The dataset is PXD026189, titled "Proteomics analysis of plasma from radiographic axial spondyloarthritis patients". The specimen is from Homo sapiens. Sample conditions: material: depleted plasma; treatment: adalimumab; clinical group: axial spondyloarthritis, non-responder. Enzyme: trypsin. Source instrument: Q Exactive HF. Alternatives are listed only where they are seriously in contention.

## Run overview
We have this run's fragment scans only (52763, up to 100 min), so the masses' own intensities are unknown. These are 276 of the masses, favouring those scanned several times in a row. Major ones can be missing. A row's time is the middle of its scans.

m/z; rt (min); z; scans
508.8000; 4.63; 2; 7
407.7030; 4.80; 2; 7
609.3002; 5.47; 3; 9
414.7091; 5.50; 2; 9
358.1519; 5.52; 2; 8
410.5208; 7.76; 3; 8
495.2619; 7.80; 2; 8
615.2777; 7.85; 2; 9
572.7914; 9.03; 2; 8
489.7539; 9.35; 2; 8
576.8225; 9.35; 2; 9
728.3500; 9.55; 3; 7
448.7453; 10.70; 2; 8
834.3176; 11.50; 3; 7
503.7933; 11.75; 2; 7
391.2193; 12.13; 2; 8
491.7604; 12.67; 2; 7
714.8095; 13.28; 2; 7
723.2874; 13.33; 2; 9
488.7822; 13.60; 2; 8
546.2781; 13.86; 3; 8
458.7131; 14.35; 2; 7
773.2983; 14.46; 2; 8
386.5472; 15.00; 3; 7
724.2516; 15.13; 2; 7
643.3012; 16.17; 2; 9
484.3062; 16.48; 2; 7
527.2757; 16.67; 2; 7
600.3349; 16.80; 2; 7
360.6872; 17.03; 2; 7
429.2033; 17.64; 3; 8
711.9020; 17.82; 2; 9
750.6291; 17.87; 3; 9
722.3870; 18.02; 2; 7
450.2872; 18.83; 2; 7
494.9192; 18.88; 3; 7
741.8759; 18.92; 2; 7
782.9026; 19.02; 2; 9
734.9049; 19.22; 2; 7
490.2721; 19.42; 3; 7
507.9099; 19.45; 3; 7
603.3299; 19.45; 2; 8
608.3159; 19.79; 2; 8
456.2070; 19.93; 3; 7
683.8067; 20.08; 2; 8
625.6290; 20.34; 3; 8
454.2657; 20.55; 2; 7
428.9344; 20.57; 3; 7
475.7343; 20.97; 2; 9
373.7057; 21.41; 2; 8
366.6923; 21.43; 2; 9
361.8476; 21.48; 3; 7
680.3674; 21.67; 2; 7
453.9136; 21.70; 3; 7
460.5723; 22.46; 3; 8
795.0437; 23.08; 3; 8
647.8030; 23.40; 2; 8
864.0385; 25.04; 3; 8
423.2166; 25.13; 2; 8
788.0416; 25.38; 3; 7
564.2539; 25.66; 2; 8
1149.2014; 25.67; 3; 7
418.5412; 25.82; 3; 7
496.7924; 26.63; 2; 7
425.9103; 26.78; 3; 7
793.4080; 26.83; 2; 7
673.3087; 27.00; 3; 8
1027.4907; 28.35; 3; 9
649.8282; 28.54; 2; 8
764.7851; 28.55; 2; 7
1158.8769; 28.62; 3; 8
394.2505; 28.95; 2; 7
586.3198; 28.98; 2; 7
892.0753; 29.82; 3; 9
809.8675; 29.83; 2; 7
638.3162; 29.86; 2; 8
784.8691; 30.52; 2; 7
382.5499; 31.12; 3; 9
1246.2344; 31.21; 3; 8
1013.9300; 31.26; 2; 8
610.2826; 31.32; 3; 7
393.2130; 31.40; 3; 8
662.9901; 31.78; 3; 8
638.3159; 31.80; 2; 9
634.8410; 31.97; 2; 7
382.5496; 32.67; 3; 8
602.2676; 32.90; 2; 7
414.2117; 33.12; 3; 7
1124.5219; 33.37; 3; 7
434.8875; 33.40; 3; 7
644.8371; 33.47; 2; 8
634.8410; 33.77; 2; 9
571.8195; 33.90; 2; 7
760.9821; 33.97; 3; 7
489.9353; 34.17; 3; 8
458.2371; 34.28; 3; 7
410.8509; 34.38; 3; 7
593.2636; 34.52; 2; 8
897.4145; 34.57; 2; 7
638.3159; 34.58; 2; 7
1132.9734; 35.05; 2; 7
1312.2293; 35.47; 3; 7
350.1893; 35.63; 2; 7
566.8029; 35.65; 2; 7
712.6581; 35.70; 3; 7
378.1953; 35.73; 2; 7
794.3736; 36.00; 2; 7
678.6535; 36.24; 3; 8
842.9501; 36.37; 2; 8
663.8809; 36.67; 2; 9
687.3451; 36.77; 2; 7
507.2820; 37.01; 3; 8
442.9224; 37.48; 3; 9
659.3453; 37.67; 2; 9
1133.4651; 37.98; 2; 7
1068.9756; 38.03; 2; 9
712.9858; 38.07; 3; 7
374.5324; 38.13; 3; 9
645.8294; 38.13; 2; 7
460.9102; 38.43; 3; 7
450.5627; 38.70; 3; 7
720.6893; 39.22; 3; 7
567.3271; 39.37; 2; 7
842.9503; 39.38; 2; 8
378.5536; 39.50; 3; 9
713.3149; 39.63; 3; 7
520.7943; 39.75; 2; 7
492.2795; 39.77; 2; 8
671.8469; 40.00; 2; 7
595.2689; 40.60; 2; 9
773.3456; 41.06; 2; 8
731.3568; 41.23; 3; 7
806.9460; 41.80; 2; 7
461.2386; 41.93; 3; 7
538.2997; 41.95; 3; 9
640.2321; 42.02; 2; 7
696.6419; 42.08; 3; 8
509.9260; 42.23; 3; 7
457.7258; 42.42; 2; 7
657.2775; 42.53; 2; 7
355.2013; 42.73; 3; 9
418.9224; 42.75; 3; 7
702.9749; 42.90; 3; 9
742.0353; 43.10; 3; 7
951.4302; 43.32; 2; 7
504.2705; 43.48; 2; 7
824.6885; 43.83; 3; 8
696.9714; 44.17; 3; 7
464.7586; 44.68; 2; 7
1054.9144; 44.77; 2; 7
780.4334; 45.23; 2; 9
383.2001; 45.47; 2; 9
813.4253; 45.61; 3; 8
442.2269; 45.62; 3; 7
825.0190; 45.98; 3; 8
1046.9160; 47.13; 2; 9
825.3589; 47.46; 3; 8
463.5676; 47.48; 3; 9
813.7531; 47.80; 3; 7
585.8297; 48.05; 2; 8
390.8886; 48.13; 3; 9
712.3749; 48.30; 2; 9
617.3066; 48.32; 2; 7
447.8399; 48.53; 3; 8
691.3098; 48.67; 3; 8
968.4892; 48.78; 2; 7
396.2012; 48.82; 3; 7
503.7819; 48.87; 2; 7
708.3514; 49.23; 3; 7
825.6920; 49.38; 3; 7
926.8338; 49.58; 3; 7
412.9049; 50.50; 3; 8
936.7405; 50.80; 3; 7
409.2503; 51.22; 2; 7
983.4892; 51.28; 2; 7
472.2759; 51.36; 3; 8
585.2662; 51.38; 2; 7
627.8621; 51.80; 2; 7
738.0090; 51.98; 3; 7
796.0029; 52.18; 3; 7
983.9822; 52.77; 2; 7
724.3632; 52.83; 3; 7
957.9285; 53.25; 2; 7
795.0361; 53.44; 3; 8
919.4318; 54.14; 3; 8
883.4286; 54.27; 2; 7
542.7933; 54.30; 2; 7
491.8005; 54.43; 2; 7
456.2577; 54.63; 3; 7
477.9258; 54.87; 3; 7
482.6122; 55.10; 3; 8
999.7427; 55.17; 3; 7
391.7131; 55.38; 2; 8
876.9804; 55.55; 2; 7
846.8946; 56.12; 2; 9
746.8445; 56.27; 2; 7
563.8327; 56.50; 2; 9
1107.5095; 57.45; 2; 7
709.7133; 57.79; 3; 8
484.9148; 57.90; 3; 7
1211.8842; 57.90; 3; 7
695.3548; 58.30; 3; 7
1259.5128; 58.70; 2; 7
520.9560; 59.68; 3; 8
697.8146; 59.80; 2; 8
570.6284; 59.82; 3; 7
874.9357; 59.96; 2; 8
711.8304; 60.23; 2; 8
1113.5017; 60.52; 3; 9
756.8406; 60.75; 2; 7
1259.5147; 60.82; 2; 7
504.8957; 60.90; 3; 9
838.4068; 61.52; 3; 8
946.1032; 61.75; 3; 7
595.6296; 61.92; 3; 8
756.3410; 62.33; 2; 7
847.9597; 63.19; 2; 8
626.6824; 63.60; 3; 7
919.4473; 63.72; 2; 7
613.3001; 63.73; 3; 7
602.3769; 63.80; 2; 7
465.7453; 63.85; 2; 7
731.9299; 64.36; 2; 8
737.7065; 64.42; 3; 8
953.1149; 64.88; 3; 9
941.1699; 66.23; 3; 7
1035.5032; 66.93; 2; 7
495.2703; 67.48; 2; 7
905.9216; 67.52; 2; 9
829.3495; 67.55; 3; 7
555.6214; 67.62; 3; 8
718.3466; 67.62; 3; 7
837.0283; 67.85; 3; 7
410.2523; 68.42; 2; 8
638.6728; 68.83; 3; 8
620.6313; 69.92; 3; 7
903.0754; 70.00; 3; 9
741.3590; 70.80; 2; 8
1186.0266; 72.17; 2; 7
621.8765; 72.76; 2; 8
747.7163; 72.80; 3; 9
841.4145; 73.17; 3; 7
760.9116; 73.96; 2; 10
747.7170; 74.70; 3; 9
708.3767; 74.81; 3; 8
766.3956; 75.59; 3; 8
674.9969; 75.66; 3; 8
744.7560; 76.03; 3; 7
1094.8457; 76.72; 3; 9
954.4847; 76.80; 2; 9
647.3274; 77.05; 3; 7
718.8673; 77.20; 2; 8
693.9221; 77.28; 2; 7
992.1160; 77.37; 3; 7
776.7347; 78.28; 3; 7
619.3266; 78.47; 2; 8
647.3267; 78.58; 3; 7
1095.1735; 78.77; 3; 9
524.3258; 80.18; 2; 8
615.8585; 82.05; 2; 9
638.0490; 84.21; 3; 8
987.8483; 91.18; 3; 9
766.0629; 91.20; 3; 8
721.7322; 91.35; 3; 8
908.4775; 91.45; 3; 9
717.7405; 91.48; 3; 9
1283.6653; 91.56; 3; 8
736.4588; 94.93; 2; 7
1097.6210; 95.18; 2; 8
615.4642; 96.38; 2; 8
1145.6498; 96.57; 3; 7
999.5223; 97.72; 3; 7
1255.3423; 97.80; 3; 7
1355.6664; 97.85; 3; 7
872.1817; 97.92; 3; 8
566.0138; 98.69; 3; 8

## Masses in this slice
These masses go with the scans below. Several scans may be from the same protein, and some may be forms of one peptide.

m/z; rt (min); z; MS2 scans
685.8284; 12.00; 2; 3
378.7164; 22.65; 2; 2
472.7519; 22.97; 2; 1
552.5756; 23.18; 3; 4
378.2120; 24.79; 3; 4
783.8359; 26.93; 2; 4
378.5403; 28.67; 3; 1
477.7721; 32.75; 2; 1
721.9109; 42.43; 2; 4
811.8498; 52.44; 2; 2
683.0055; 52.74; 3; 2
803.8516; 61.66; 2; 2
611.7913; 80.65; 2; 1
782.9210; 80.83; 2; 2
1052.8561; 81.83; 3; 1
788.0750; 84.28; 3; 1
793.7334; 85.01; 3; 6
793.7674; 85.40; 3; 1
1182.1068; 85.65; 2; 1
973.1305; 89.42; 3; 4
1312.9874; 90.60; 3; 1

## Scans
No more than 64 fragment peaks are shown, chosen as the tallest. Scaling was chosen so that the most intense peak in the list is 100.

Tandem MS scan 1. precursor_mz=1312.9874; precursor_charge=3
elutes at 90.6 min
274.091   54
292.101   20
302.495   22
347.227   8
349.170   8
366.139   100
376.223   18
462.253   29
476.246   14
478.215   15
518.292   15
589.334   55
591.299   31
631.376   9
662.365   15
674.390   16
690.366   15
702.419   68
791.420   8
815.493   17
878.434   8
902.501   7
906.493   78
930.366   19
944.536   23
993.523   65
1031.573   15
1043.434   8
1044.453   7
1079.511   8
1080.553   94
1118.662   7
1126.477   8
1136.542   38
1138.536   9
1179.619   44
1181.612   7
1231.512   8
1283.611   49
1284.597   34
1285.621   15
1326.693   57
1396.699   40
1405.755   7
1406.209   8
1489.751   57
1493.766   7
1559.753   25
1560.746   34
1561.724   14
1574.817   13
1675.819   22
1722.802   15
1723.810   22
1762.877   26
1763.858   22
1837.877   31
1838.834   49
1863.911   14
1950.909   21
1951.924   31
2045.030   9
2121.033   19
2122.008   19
Peak labels:
  1080.55 y10
  906.49 y8
  702.42 b7
  993.52 y9
  1489.75 y13
  1326.69 y12
  589.33 b6
  1283.61 y22^2+
  1179.62 y11
  462.25 y4
  1762.88 y15
  944.54 b9
  1675.82 y14
  376.22 b3
  815.49 b8
  662.37 y6
  1031.57 b10
  518.29 b5
  1863.91 y16
  1561.72 y28^2+
  791.42 y7-H2O
  347.23 y3
Candidates, best first:
1. LYVAAAIIESPGGEMEEAELTSWYFVSSPFSLDLSK | high
Source protein: Complement C4-A (C4A, P0C0L4) (or a close relative)

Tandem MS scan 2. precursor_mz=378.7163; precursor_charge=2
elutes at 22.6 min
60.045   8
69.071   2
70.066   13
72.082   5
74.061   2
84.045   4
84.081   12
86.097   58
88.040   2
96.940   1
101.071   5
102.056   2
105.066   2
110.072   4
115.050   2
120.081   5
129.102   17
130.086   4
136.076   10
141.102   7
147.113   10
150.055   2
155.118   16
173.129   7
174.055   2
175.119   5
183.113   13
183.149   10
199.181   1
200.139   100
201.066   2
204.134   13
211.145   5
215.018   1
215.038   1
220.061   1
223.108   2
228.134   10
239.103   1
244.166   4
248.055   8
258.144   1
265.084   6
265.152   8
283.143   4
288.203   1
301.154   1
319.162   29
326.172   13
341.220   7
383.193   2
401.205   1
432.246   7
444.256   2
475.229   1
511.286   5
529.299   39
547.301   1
Peak labels:
  200.14 a2
  86.10 Imm-L/I
  529.30 y5
  319.16 y3
  129.10 y1-H2O
  204.13 y2
  326.17 PLD internal
  70.07 Imm-P
  84.08 Imm-K-NH3
  228.13 b2
  147.11 y1
  183.15 LP-CO internal
  265.15 y5^2+
  432.25 y4
  211.15 LP internal
  511.29 y5-H2O
  130.09 y1-NH3
  88.04 Imm-D
  383.19 PLDG internal
  301.15 y3-H2O
Candidates, best first:
1. NLPLDGK | very high
Source protein: Poly(A) RNA polymerase GLD2 (TENT2, Q6PIY7)

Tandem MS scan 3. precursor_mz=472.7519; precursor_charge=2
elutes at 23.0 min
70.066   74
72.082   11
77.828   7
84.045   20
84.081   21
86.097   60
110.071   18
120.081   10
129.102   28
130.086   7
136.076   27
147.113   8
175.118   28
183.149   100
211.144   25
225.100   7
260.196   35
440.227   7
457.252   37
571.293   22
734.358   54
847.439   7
Peak labels:
  183.15 a2
  70.07 Imm-P
  86.10 Imm-L/I
  734.36 y6
  457.25 y4
  175.12 y1
  136.08 Imm-Y
  211.14 b2
  571.29 y5
  84.05 Imm-Q-NH3
  847.44 y7
  440.23 y4-NH3
Candidates, best first:
1. PIYNPGQR | very high
Source protein: Complement C4-A (C4A, P0C0L4) (or a close relative)

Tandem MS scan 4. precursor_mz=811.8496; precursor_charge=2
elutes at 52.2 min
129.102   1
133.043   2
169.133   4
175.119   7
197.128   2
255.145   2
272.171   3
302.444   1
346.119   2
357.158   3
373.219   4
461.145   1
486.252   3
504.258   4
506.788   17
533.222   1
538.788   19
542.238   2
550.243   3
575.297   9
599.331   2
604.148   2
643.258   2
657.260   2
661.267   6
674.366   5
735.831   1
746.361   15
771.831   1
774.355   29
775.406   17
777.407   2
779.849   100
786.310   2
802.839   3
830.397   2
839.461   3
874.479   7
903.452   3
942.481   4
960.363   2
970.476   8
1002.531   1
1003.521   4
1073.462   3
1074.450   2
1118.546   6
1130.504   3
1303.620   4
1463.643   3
Peak labels:
  779.85 prec-CH4SO^2+
  538.79 y9^2+
  506.79 y9-CH4SO^2+
  175.12 y1
  802.84 prec-H2O^2+
  486.25 y4-CH4SO
  550.24 y4
  903.45 y7-NH3
  604.15 b5
  133.04 Imm-C(cam)
  960.36 b8
  599.33 y5-CH4SO
  1002.53 y8-NH3
  533.22 y4-NH3
Candidates, best first:
1. C(+39.99)C(+57.02)QDGVTRLPMM(+15.99)R | very low
2. C(+39.99)C(+57.02)QDGVTRLPM(+15.99)MR | very low
The peaks do not settle the modification site.
Source protein: Complement C4-A (C4A, P0C0L4) (or a close relative), if the peptide is right

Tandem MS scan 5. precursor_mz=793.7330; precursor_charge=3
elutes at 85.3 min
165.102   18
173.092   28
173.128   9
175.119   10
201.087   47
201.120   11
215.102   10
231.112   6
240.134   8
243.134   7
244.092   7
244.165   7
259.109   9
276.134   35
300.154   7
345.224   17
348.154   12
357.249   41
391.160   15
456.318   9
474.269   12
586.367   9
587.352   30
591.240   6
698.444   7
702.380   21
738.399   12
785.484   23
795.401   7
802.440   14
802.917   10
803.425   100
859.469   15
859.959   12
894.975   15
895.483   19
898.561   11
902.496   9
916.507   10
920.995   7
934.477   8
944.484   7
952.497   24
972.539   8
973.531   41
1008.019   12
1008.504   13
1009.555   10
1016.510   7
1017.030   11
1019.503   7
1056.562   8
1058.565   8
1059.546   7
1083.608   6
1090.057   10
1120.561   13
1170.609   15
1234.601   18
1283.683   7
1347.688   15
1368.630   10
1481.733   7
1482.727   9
Peak labels:
  803.43 y7
  201.09 b2
  973.53 y9
  276.13 FQ internal
  587.35 y5
  173.09 a2
  952.50 y17^2+
  702.38 y6
  895.48 y16^2+ M+1
  1234.60 y11
  345.22 y3
  391.16 FQD internal
  894.98 y16^2+
  1347.69 y12
  859.47 y15^2+
  1170.61 y11-CH4SO
  1120.56 y10
  348.15 b3
  1008.02 y18-NH3^2+
  474.27 y4
  738.40 y13^2+
  1090.06 y19^2+
  916.51 y8
  175.12 y1
  802.92 y14^2+
  1056.56 y10-CH4SO
  243.13 LE internal
  1016.51 y18^2+
  244.09 QD internal
  300.15 DAL internal
  591.24 b5
Candidates, best first:
1. AEFQDALEKLNM(+15.99)GITDLQ(+0.98)GLR | very high
Source protein: Complement C4-A (C4A, P0C0L4) (or a close relative)

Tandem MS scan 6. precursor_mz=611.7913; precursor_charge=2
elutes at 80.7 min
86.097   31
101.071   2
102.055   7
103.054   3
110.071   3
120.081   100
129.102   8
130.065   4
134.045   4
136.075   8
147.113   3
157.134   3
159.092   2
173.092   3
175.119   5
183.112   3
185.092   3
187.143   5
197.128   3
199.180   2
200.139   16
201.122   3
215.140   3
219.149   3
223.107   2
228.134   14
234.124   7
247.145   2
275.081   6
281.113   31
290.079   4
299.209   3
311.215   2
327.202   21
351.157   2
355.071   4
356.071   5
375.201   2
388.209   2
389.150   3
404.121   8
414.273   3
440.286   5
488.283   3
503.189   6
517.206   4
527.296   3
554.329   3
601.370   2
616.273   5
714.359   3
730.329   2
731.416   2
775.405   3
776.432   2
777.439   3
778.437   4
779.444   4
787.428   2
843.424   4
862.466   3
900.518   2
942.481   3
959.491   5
Peak labels:
  120.08 Imm-F
  281.11 y2
  86.10 Imm-L/I
  327.20 b3
  200.14 a2
  228.13 b2
  404.12 NC(+57.02)E internal
  102.06 Imm-E
  503.19 NC(+57.02)EV internal
  275.08 NC(+57.02) internal
  440.29 b4
  134.05 y1
  517.21 INC(+57.02)E internal
  290.08 C(+57.02)E internal
  389.15 C(+57.02)EV internal
  714.36 b6
  219.15 VF-CO internal
  299.21 a3
  554.33 b5
  247.15 VF internal
Candidates, best first:
1. NLVINC(+57.02)EVFD | very high
Source protein: Histidine-rich glycoprotein (HRG, P04196)

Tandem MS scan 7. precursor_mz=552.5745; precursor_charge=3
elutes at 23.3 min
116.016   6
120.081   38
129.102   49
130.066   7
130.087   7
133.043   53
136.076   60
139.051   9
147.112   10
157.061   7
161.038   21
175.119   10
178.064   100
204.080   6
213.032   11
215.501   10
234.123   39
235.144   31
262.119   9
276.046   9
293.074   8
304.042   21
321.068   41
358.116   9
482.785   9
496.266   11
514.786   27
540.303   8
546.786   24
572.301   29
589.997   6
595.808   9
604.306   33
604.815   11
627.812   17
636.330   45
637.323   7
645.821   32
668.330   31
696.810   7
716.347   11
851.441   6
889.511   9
Peak labels:
  133.04 a1
  321.07 b2
  604.31 y10^2+
  668.33 y11^2+
  546.79 y9^2+
  175.12 y1
  293.07 a2
Candidates, best first:
1. C(+57.02)C(+57.02)QDGVTRLPM(+31.99)MR | very low
2. C(+57.02)C(+57.02)QDGVTRLPMM(+31.99)R | very low
The peaks do not settle the modification site.
Source protein: Complement C4-A (C4A, P0C0L4) (or a close relative), if the peptide is right

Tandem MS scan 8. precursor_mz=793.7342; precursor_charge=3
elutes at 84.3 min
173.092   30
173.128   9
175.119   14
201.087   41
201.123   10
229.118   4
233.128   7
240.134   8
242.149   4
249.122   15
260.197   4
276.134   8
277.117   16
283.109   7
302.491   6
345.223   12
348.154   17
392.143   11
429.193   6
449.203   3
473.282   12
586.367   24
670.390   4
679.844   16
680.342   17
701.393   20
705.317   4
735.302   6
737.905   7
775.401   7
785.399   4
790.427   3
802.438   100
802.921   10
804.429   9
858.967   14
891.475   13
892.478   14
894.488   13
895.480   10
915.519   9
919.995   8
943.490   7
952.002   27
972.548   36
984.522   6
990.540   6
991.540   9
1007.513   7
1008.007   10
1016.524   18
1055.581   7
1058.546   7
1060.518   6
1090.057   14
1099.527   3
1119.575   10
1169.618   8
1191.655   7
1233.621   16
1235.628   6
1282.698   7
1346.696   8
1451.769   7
The same precursor as scan 5. A modification may sit on another residue here, which would move the fragments between the two sites. Shared peaks include that scan's b2, b3, y1, y3, y18^2+ and y19^2+.
Peak labels:
  802.44 y7
  201.09 b2
  972.55 y9
  173.09 a2
  952.00 y17^2+
  586.37 y5
  701.39 y6
  1016.52 y18^2+
  348.15 b3
  277.12 EF internal
  1233.62 y11
  249.12 EF-CO internal
  1090.06 y19^2+
  175.12 y1
  858.97 y15^2+
  894.49 y16^2+
  345.22 y3
  473.28 y4
  392.14 FQ(+0.98)D internal
  1119.58 y10
  201.12 DL-CO internal
  1008.01 y18-NH3^2+
  915.52 y8
  1346.70 y12
  1169.62 y11-CH4SO
  920.00 y17-CH4SO^2+
  1055.58 y10-CH4SO
  737.91 y13^2+
  943.49 y17-NH3^2+
  1007.51 y18-H2O^2+
  984.52 y18-CH4SO^2+
  229.12 DL internal
  242.15 LQ internal
Candidates, best first:
1. AEFQ(+0.98)DALEKLNM(+15.99)GITDLQGLR | very high
Source protein: Complement C4-A (C4A, P0C0L4) (or a close relative)

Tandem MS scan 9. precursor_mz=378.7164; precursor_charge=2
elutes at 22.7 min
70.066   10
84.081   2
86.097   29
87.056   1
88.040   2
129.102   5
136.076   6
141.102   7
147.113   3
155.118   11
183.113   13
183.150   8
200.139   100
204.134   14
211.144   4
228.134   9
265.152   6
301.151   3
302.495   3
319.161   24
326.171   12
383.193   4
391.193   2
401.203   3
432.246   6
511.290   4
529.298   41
The same precursor as scan 2 and at about the same time. Shared peaks include that scan's b2, y1, y2, y3, y4, y5 and y5^2+.
Peak labels:
  200.14 a2
  529.30 y5
  86.10 Imm-L/I
  319.16 y3
  204.13 y2
  326.17 PLD internal
  70.07 Imm-P
  228.13 b2
  183.15 LP-CO internal
  265.15 y5^2+
  432.25 y4
  129.10 y1-H2O
  211.14 LP internal
  383.19 PLDG internal
  511.29 y5-H2O
  147.11 y1
  301.15 y3-H2O
  84.08 Imm-K-NH3
  88.04 Imm-D
  87.06 a1
Candidates, best first:
1. NLPLDGK | very high
Source protein: Poly(A) RNA polymerase GLD2 (TENT2, Q6PIY7)

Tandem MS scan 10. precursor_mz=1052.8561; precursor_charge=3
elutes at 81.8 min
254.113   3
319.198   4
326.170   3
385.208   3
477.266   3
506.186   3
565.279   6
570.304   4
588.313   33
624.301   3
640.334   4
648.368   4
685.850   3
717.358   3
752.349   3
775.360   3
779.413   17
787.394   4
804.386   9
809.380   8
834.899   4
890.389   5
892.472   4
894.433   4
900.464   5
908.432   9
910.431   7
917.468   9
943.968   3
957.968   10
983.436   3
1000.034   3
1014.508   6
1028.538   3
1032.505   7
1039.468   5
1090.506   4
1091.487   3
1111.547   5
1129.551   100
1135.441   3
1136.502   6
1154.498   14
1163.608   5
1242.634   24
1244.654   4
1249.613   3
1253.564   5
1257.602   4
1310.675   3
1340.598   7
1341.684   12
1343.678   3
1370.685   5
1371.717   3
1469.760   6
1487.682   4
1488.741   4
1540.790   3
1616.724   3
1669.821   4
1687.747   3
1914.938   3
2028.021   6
Peak labels:
  1129.55 y10
  588.31 y5
  1242.63 y11
  779.41 b6
  957.97 b16^2+
  804.39 y7
  917.47 y8
  908.43 b15^2+
  1032.51 y9
  1014.51 b17^2+
  2028.02 b17
  565.28 y10^2+
  1163.61 b10
  1111.55 y10-H2O
  834.90 b14^2+
  648.37 b5
  570.30 y5-H2O
  1914.94 b16
  717.36 y6
  506.19 FQDD internal
  385.21 PSSI internal
  326.17 IPD internal
  1310.68 b11
Candidates, best first:
1. KKEVYMPSSIFQDDFVIPDISEPGTWK | very high
Source protein: Complement C4-A (C4A, P0C0L4) (or a close relative)
Probable second peptide in the scan: KDPEGLFLQDNIVAEFSVDETGQM(+15.99)SATAK (3+), giving y3 319.20, y5 477.27, y6 624.30, b7 787.39, y8 809.38, y9 910.43, b9 1028.54, y10 1039.47, y11 1154.50, y12 1253.56, b11 1257.60, y13 1340.60, b12 1370.69, b13 1469.76, b14 1540.79, y16 1687.75

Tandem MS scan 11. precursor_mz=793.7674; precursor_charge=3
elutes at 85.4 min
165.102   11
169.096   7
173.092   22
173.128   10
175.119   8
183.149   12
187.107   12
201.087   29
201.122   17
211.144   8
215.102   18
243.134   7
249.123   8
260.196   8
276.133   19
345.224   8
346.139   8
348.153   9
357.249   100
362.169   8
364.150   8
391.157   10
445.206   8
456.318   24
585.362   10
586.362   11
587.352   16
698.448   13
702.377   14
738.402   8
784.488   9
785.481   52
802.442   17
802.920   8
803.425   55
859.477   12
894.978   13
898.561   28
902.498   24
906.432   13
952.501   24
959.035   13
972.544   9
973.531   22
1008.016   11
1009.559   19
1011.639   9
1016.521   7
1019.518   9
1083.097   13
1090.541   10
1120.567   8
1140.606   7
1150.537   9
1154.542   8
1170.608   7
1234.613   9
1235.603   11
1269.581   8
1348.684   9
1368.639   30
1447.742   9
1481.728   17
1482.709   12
Peak labels:
  357.25 y3
  785.48 y7
  1368.64 b12
  898.56 y8
  456.32 y4
  902.50 y16^2+
  1009.56 y18^2+
  215.10 b2
  201.12 LS internal
  1481.73 b13
  1083.10 y19^2+
  959.04 y17^2+
  698.45 y6
  183.15 PL-CO internal
  187.11 a2
  173.13 LS-CO internal
  585.36 y5
  1011.64 y9
  1150.54 b10
  211.14 PL internal
  249.12 FT internal
  260.20 y2
  445.21 b4-H2O
  346.14 DFT-H2O internal
  364.15 DFT internal
  362.17 b3
  1140.61 y20^2+
  243.13 LQ(+0.98) internal
Candidates, best first:
1. VDFTLSSERDFALLSLQ(+0.98)VPLK | very high
Source protein: Complement C4-A (C4A, P0C0L4) (or a close relative)

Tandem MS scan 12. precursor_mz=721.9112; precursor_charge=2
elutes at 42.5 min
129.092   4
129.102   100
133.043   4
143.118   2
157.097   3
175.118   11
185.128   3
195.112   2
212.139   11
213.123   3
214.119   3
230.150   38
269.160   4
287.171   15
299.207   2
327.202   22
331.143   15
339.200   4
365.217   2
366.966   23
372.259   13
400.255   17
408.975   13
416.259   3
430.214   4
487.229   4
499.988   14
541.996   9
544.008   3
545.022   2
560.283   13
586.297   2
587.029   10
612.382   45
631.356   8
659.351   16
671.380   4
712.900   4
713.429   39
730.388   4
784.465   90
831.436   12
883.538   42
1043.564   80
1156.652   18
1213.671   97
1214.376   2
Peak labels:
  1213.67 y11
  784.47 y7
  1043.56 y9
  612.38 y5
  883.54 y8
  713.43 y6
  230.15 b2
  1156.65 y10
  400.26 b4
  659.35 b6
  331.14 GLC(+57.02) internal
  287.17 b3
  560.28 b5
  372.26 a4
  831.44 b8
  175.12 y1
  212.14 b2-H2O
  631.36 a6
  133.04 Imm-C(cam)
  712.90 prec-H2O^2+
  269.16 b3-H2O
  430.21 GLC(+57.02)V internal
  671.38 y12^2+
  730.39 b7
  213.12 b2-NH3
  416.26 y3
  299.21 KGL internal
Candidates, best first:
1. TKGLC(+57.02)VATPVQLR | very high
Source protein: Complement C4-A (C4A, P0C0L4) (or a close relative)

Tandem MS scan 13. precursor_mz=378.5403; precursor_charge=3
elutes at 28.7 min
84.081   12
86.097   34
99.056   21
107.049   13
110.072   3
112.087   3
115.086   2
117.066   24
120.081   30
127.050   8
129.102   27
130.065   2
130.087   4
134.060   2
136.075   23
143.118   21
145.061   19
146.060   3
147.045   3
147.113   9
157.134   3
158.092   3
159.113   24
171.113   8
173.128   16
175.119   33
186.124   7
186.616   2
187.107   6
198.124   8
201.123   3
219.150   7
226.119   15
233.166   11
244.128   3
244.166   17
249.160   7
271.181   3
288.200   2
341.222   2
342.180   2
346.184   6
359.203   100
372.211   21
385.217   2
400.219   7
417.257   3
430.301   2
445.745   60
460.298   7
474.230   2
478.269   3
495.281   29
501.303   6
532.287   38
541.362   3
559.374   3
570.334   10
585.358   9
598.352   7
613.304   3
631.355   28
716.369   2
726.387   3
Peak labels:
  359.20 y3
  445.75 y7^2+
  532.29 FLRN(+0.98) internal
  86.10 Imm-L/I
  175.12 y1
  120.08 Imm-F
  495.28 y8^2+
  159.11 SV-CO internal
  117.07 a2
  372.21 y6^2+
  145.06 b2
  226.12 b3-H2O
  127.05 b2-H2O
  187.11 SV internal
  112.09 Imm-R-NH3
  158.09 y1-NH3
  726.39 y6-NH3
  613.30 y5-NH3
  244.13 b3
  474.23 y4
  342.18 y3-NH3
  385.22 LRN(+0.98) internal
Candidates, best first:
1. GSVFLRN(+0.98)PSR | very high
Source protein: Complement C4-A (C4A, P0C0L4) (or a close relative)

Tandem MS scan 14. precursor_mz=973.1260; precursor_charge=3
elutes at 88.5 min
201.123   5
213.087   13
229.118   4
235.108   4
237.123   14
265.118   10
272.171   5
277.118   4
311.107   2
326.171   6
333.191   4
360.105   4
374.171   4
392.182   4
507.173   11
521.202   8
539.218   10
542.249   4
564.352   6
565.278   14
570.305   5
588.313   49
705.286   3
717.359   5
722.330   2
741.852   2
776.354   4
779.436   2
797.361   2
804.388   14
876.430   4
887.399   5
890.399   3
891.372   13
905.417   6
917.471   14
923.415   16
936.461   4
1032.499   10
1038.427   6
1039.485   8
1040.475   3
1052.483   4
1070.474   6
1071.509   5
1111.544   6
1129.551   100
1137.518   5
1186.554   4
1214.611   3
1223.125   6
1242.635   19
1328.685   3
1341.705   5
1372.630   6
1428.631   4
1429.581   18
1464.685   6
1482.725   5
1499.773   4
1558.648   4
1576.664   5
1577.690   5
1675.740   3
Peak labels:
  1129.55 y10
  588.31 y5
  1242.64 y11
  923.42 b8
  565.28 y10^2+
  917.47 y8
  804.39 y7
  213.09 PD internal
  1032.50 y9
  539.22 b4
  521.20 b4-H2O
  1111.54 y10-H2O
  326.17 IPD internal
  201.12 a2
  570.31 y5-H2O
  717.36 y6
  1341.71 y12
  374.17 b3-H2O
  392.18 b3
  1558.65 b13-NH3
  542.25 PDISE internal
  229.12 b2
  333.19 y2
  1052.48 b9-H2O
  705.29 b6-H2O
  311.11 YM(+15.99) internal
Candidates, best first:
1. EVYM(+15.99)PSSIFQDDFVIPDISEPGTWK with an M+1 precursor | low
2. EVYM(+15.99)PSSIFQ(+0.98)DDFVIPDISEPGTWK | low
Either deamidation, or the instrument picked a heavier isotope.
Source protein: Complement C4-A (C4A, P0C0L4) (or a close relative)

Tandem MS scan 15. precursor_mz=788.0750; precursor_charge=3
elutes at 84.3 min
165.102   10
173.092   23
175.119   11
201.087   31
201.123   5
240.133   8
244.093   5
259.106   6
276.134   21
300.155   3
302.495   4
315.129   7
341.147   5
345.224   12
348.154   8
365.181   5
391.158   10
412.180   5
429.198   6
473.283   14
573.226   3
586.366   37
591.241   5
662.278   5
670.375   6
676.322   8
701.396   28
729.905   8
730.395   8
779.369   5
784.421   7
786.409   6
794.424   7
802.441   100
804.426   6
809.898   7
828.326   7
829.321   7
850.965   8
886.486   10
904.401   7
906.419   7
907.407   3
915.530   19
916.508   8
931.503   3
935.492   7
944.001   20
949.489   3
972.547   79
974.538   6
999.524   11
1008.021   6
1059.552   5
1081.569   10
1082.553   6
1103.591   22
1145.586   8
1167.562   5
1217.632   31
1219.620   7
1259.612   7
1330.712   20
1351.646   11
Compared with scan 5, the neutral mass is about 16.97 Da lighter. The peaks in common include that scan's b2, b3, b5, y1 and y3. Moved by the same mass, divided by the ion's charge: that scan's y10 to 1103.59, y11 to 1217.63, y12 to 1330.71, y13^2+ to 729.91, y14^2+ to 794.42.
Peak labels:
  802.44 y7
  972.55 y9
  586.37 y5
  201.09 b2
  1217.63 y11
  701.40 y6
  173.09 a2
  1103.59 y10
  276.13 FQ internal
  1330.71 y12
  944.00 y17^2+
  915.53 y8
  473.28 y4
  345.22 y3
  999.52 y18-NH3^2+
  175.12 y1
  886.49 y16^2+
  1081.57 y19^2+
  391.16 FQD internal
  1145.59 b10
  348.15 b3
  729.91 y13^2+
  850.97 y15^2+
  1259.61 b11
  794.42 y14^2+
  935.49 y17-NH3^2+
  315.13 QDA internal
  784.42 y7-H2O
  904.40 b8
  1008.02 y18^2+
  429.20 DALE internal
  591.24 b5
  662.28 b6
  244.09 QD internal
  300.16 DAL internal
  573.23 b5-H2O
Candidates, best first:
1. AEFQDALEKLNMGITDLQGLR | very high
Source protein: Complement C4-A (C4A, P0C0L4) (or a close relative)

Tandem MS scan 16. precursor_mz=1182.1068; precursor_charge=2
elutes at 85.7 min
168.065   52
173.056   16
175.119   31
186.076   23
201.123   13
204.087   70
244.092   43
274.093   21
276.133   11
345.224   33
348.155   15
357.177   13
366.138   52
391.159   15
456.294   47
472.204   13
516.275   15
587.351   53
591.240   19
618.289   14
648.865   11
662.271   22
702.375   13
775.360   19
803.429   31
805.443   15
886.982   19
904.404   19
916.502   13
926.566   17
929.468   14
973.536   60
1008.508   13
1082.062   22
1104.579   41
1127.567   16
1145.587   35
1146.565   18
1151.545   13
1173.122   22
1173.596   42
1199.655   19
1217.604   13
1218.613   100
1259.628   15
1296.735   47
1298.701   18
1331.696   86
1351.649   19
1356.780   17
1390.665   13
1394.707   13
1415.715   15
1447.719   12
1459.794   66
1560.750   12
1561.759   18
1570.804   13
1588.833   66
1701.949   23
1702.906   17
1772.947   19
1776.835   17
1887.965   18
Against scan 15, this peptide measures about 1.00 Da heavier. Shared peaks include scan 15's b3, b5, b6, b8, b10, b11, y1 and y3. Moved by the same mass: scan 15's y5 to 587.35, y7 to 803.43, y9 to 973.54, y10 to 1104.58, y11 to 1218.61.
Peak labels:
  1218.61 y11
  1331.70 y12
  1459.79 y13
  1588.83 y14
  973.54 y9
  587.35 y5
  244.09 QD internal
  1173.60 prec-NH3^2+
  1104.58 y10
  1145.59 b10
  345.22 y3
  175.12 y1
  803.43 y7
  1701.95 y15
  1082.06 y19^2+
  662.27 b6
  904.40 b8
  1772.95 y16
  775.36 b7
  886.98 y16^2+
  591.24 b5
  1146.57 y20^2+
  1887.97 y17
  1561.76 b14 M+1
  1776.84 b16
  1127.57 b10-H2O
  348.16 b3
  1259.63 b11
  391.16 FQD internal
  1390.67 b12
  702.38 y6
  916.50 y8
  1008.51 y18^2+
  1570.80 y14-H2O
  1560.75 b14
  276.13 FQ internal
Candidates, best first:
1. AEFQDALEKLNMGITDLQ(+0.98)GLR | very high
Source protein: Complement C4-A (C4A, P0C0L4) (or a close relative)

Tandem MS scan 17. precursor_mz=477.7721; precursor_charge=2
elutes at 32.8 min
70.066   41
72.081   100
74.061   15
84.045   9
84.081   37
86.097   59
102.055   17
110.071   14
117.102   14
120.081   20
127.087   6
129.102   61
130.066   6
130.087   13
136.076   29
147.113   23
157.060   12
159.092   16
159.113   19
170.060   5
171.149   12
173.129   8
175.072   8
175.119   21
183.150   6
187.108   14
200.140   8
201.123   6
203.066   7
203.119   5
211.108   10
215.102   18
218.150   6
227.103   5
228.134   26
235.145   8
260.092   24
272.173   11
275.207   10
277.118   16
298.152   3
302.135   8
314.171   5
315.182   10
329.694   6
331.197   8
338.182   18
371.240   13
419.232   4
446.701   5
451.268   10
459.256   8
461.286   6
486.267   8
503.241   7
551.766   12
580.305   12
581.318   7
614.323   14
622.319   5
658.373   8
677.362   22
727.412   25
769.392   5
Peak labels:
  72.08 Imm-V
  86.10 Imm-L/I
  70.07 Imm-P
  228.13 b2
  727.41 y6
  175.12 y1
  614.32 y5
  371.24 y3
  272.17 y2
  451.27 b4-H2O
  211.11 b2-NH3
  84.05 Imm-Q-NH3
  200.14 a2
  486.27 y4
  419.23 y7-H2O^2+
Candidates, best first:
1. VQLQDVPR | very high
Source protein: Complement C4-A (C4A, P0C0L4) (or a close relative)

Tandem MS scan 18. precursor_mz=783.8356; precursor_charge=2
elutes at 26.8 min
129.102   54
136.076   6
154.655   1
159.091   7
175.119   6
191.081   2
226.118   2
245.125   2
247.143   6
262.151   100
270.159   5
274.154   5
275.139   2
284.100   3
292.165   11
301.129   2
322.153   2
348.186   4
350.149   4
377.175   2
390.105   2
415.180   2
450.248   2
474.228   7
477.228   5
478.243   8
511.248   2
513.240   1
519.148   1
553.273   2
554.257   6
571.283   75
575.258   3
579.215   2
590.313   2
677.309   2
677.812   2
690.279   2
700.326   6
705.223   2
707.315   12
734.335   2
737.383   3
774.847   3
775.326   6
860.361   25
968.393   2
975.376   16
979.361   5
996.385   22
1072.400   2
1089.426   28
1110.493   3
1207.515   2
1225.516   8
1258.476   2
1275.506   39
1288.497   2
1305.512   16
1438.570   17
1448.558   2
Peak labels:
  262.15 y2
  571.28 y5
  1275.51 y10
  1089.43 y9
  860.36 y7
  996.39 b7
  1438.57 y11
  975.38 y8
  1305.51 b10
  707.32 b5
  292.17 b2
  478.24 b3
  159.09 Imm-W
  474.23 y4
  775.33 prec-NH3^2+
  175.12 y1
  700.33 y6
  554.26 y5-NH3
  136.08 Imm-Y
  274.15 b2-H2O
  979.36 b7-NH3
  350.15 YW internal
  575.26 b4-NH3
  275.14 b2-NH3
  301.13 WN internal
  1258.48 y10-NH3
  322.15 YW-CO internal
  968.39 a7
  377.18 y3
  553.27 y5-H2O
  1072.40 y9-NH3
  579.22 YWND internal
  245.13 y2-NH3
  390.11 NDC(+57.02) internal
  1288.50 b10-NH3
  450.25 a3
  519.15 NDC(+57.02)E internal
Candidates, best first:
1. KYWNDC(+57.02)EPPDSR | very high
Source protein: Histidine-rich glycoprotein (HRG, P04196)
Probable second peptide in the scan: VNKDDEEFIESNK (2+), giving y3 348.19, y4 477.23, y5 590.31, y6 737.38, y9 1110.49, y10 1225.52

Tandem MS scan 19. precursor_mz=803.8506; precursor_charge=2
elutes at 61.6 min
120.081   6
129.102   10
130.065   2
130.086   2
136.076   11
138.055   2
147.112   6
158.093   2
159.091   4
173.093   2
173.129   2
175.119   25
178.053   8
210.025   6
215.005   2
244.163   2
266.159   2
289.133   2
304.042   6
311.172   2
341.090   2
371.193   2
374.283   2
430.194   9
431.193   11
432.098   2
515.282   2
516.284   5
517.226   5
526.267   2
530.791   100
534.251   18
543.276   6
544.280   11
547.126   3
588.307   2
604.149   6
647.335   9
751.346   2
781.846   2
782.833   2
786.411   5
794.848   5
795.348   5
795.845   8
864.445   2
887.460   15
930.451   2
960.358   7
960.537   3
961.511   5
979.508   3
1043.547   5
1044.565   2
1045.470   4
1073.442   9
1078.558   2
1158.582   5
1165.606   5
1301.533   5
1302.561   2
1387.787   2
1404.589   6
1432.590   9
Peak labels:
  530.79 y9^2+
  175.12 y1
  534.25 y4
  887.46 y7-NH3
  1073.44 b9
  647.34 y5
  1432.59 b12
  795.85 prec-NH3^2+ M+1
  960.36 b8
  304.04 b2
  604.15 b5
  1404.59 a12
  795.35 prec-NH3^2+
  517.23 y4-NH3
  794.85 prec-H2O^2+
  1301.53 b11
  786.41 y6-NH3
  1043.55 y9-NH3
  1158.58 y10-NH3
  547.13 b4
  289.13 y2-NH3
  588.31 y10^2+
  432.10 b3
  158.09 y1-NH3
Candidates, best first:
1. C(+39.99)C(+57.02)QDGVTRLPMMR | high
Source protein: Complement C4-A (C4A, P0C0L4) (or a close relative)

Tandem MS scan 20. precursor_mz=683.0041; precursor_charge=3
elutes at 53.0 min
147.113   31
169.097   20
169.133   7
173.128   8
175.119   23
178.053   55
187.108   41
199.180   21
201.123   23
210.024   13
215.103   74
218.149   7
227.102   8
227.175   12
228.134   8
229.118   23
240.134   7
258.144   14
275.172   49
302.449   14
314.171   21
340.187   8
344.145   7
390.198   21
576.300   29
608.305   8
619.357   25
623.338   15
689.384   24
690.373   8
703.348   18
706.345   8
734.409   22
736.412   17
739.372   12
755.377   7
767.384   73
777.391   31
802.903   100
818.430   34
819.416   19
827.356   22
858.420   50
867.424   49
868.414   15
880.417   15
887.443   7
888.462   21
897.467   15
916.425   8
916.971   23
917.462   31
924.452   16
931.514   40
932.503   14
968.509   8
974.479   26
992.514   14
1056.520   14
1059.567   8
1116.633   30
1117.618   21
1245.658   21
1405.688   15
Peak labels:
  802.90 y16^2+
  215.10 b2
  767.38 y15^2+
  858.42 y17-H2O^2+
  867.42 y17^2+
  275.17 y3
  187.11 a2
  931.51 y9
  818.43 y8
  147.11 y1
  1116.63 y11
  576.30 y6
  974.48 y19^2+
  689.38 y7
  201.12 y2-NH3
  916.97 y18^2+
  229.12 VQ(+0.98) internal
  1245.66 y12
  390.20 y4
  314.17 b3
  703.35 y13^2+
  623.34 y12^2+
  1405.69 y13
  258.14 y3-NH3
  344.15 DVQ(+0.98) internal
  218.15 y2
Candidates, best first:
1. VDVQ(+0.98)AGAC(+57.02)EGKLELSVDGAK | very high
Source protein: Complement C4-A (C4A, P0C0L4) (or a close relative)

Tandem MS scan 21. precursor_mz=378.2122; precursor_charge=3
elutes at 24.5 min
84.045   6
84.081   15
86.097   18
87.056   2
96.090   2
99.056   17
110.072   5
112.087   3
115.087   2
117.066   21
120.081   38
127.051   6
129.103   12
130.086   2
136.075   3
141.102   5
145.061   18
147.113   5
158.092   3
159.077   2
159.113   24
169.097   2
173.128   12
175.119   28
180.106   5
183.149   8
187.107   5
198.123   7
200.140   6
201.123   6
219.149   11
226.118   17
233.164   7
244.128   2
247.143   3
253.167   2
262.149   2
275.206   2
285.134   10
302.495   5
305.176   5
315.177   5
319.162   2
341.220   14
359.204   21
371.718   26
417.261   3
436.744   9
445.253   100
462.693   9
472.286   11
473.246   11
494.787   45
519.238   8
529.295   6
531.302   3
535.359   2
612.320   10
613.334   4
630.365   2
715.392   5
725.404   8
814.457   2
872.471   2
Compared with scan 13, this peptide measures about 0.98 Da lighter. Shared peaks include that scan's b2, b3, y1 and y3. Moved by the same mass, divided by the ion's charge: that scan's y4 to 473.25, y6^2+ to 371.72, y7^2+ to 445.25, y8^2+ to 494.79.
Peak labels:
  445.25 y7^2+
  494.79 y8^2+
  120.08 Imm-F
  175.12 y1
  371.72 y6^2+
  159.11 SV-CO internal
  117.07 a2
  359.20 y3
  145.06 b2
  86.10 Imm-L/I
  226.12 b3-H2O
  219.15 VF-CO internal
  473.25 y4
  612.32 y5-NH3
  436.74 y7-NH3^2+
  725.40 y6-NH3
  529.30 y9-H2O^2+
  127.05 b2-H2O
  315.18 y5^2+
  187.11 SV internal
  180.11 y3^2+
  247.14 VF internal
  531.30 FLRN internal
  158.09 y1-NH3
  112.09 Imm-R-NH3
  417.26 FLR internal
  262.15 y2
  87.06 Imm-N
  169.10 SV-H2O internal
  872.47 y7-NH3
  244.13 b3
Candidates, best first:
1. GSVFLRNPSR | very high
Source protein: Complement C4-A (C4A, P0C0L4) (or a close relative)

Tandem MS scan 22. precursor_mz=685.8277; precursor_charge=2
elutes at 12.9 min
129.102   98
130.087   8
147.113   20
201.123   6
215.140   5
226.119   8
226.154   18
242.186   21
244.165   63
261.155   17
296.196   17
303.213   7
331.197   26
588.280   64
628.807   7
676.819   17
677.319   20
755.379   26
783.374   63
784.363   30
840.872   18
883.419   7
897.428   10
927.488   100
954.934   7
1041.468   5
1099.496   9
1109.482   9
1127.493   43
Peak labels:
  129.10 y1-H2O
  588.28 y5
  783.37 b7
  244.17 y2
  1127.49 b10
  784.36 y7-NH3
  331.20 y3
  755.38 a7
  147.11 y1
  677.32 prec-NH3^2+
  226.15 y2-H2O
  676.82 prec-H2O^2+
  1099.50 a10
  1109.48 b10-H2O
  130.09 y1-NH3
  628.81 y11^2+
Candidates, best first:
1. NPSRN(+0.98)NVPC(+57.02)SPK | very low
2. NPSRNN(+0.98)VPC(+57.02)SPK | very low
The peaks do not settle the modification site.
Source protein: Complement C4-A (C4A, P0C0L4) (or a close relative), if the peptide is right

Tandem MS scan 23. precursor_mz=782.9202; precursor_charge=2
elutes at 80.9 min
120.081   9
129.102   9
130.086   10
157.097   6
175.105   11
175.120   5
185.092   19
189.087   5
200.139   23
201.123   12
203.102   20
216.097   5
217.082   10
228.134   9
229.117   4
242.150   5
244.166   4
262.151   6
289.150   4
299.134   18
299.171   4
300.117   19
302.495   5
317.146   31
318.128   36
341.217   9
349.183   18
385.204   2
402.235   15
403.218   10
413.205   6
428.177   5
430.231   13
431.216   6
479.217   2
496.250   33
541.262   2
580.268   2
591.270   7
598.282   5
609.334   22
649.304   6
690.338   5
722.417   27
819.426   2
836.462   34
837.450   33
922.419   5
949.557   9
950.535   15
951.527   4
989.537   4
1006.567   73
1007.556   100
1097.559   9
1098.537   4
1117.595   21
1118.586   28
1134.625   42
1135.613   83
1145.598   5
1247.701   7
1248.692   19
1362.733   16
Peak labels:
  1135.61 y10
  1006.57 y9
  836.46 y7
  496.25 y4
  317.15 b3
  1118.59 y10-NH3
  722.42 y6
  200.14 NI-CO internal
  609.33 y5
  1117.60 y10-H2O
  203.10 b2
  1248.69 y11
  300.12 b3-NH3
  185.09 b2-H2O
  349.18 y3
  299.13 b3-H2O
  1362.73 y12
  402.24 a4
  430.23 b4
  175.11 a2
  228.13 NI internal
  120.08 Imm-F
  341.22 INL internal
  262.15 y2
  413.21 b4-NH3
  216.10 TN internal
  175.12 y1
  598.28 b6-H2O
  289.15 a3
  989.54 y9-NH3
  541.26 b5-H2O
  819.43 y7-NH3
Candidates, best first:
1. TTNIQ(+0.98)GINLLFSSR | moderate
2. TTNIQGIN(+0.98)LLFSSR | very low
The peaks do not settle the modification site.
Source protein: Complement C4-A (C4A, P0C0L4) (or a close relative)

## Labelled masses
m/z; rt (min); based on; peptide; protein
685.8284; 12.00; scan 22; NPSRN(+0.98)NVPC(+57.02)SPK (only a guess); C4A (or a close relative), if the peptide is right
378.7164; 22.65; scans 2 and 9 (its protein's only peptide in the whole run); NLPLDGK; TENT2 (rests on one peptide)
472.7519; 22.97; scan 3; PIYNPGQR; C4A (or a close relative)
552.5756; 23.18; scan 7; C(+57.02)C(+57.02)QDGVTRLPM(+31.99)MR (only a guess); C4A (or a close relative), if the peptide is right
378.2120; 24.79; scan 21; GSVFLRNPSR; C4A (or a close relative)
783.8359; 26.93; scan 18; KYWNDC(+57.02)EPPDSR; HRG
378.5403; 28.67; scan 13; GSVFLRN(+0.98)PSR; C4A (or a close relative)
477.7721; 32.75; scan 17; VQLQDVPR; C4A (or a close relative)
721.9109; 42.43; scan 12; TKGLC(+57.02)VATPVQLR; C4A (or a close relative)
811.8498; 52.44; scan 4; C(+39.99)C(+57.02)QDGVTRLPMM(+15.99)R (only a guess); C4A (or a close relative), if the peptide is right
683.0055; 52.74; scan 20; VDVQ(+0.98)AGAC(+57.02)EGKLELSVDGAK; C4A (or a close relative)
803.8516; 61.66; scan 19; C(+39.99)C(+57.02)QDGVTRLPMMR; C4A (or a close relative)
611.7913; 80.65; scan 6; NLVINC(+57.02)EVFD; HRG
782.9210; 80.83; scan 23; TTNIQ(+0.98)GINLLFSSR (site uncertain); C4A (or a close relative)
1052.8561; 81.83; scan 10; KKEVYMPSSIFQDDFVIPDISEPGTWK; C4A (or a close relative)
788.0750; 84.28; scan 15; AEFQDALEKLNMGITDLQGLR; C4A (or a close relative)
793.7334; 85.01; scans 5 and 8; AEFQDALEKLNM(+15.99)GITDLQ(+0.98)GLR; C4A (or a close relative)
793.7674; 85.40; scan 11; VDFTLSSERDFALLSLQ(+0.98)VPLK; C4A (or a close relative)
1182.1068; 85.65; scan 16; AEFQDALEKLNMGITDLQ(+0.98)GLR; C4A (or a close relative)
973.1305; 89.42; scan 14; EVYM(+15.99)PSSIFQDDFVIPDISEPGTWK with an M+1 precursor (uncertain); C4A (or a close relative)
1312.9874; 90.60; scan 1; LYVAAAIIESPGGEMEEAELTSWYFVSSPFSLDLSK; C4A (or a close relative)

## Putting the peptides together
- Scans 1, 3, 5, 8, 10, 11, 12, 13, 14, 15, 16, 17, 19, 20, 21 and 23: 12 peptides of Complement C4-A (C4A, P0C0L4). These scans cover residues 41-48, 54-63, 72-92, 124-137, 148-155, 188-214, 317-373, 560-579, 702-714 and 816-828 of its 1744 residues. Each could also come from a close relative. Scans 4, 7 and 22 may belong here too.
- Scans 6 and 18: 2 peptides of Histidine-rich glycoprotein (HRG, P04196). These scans cover residues 84-95 and 236-245 of its 525 residues.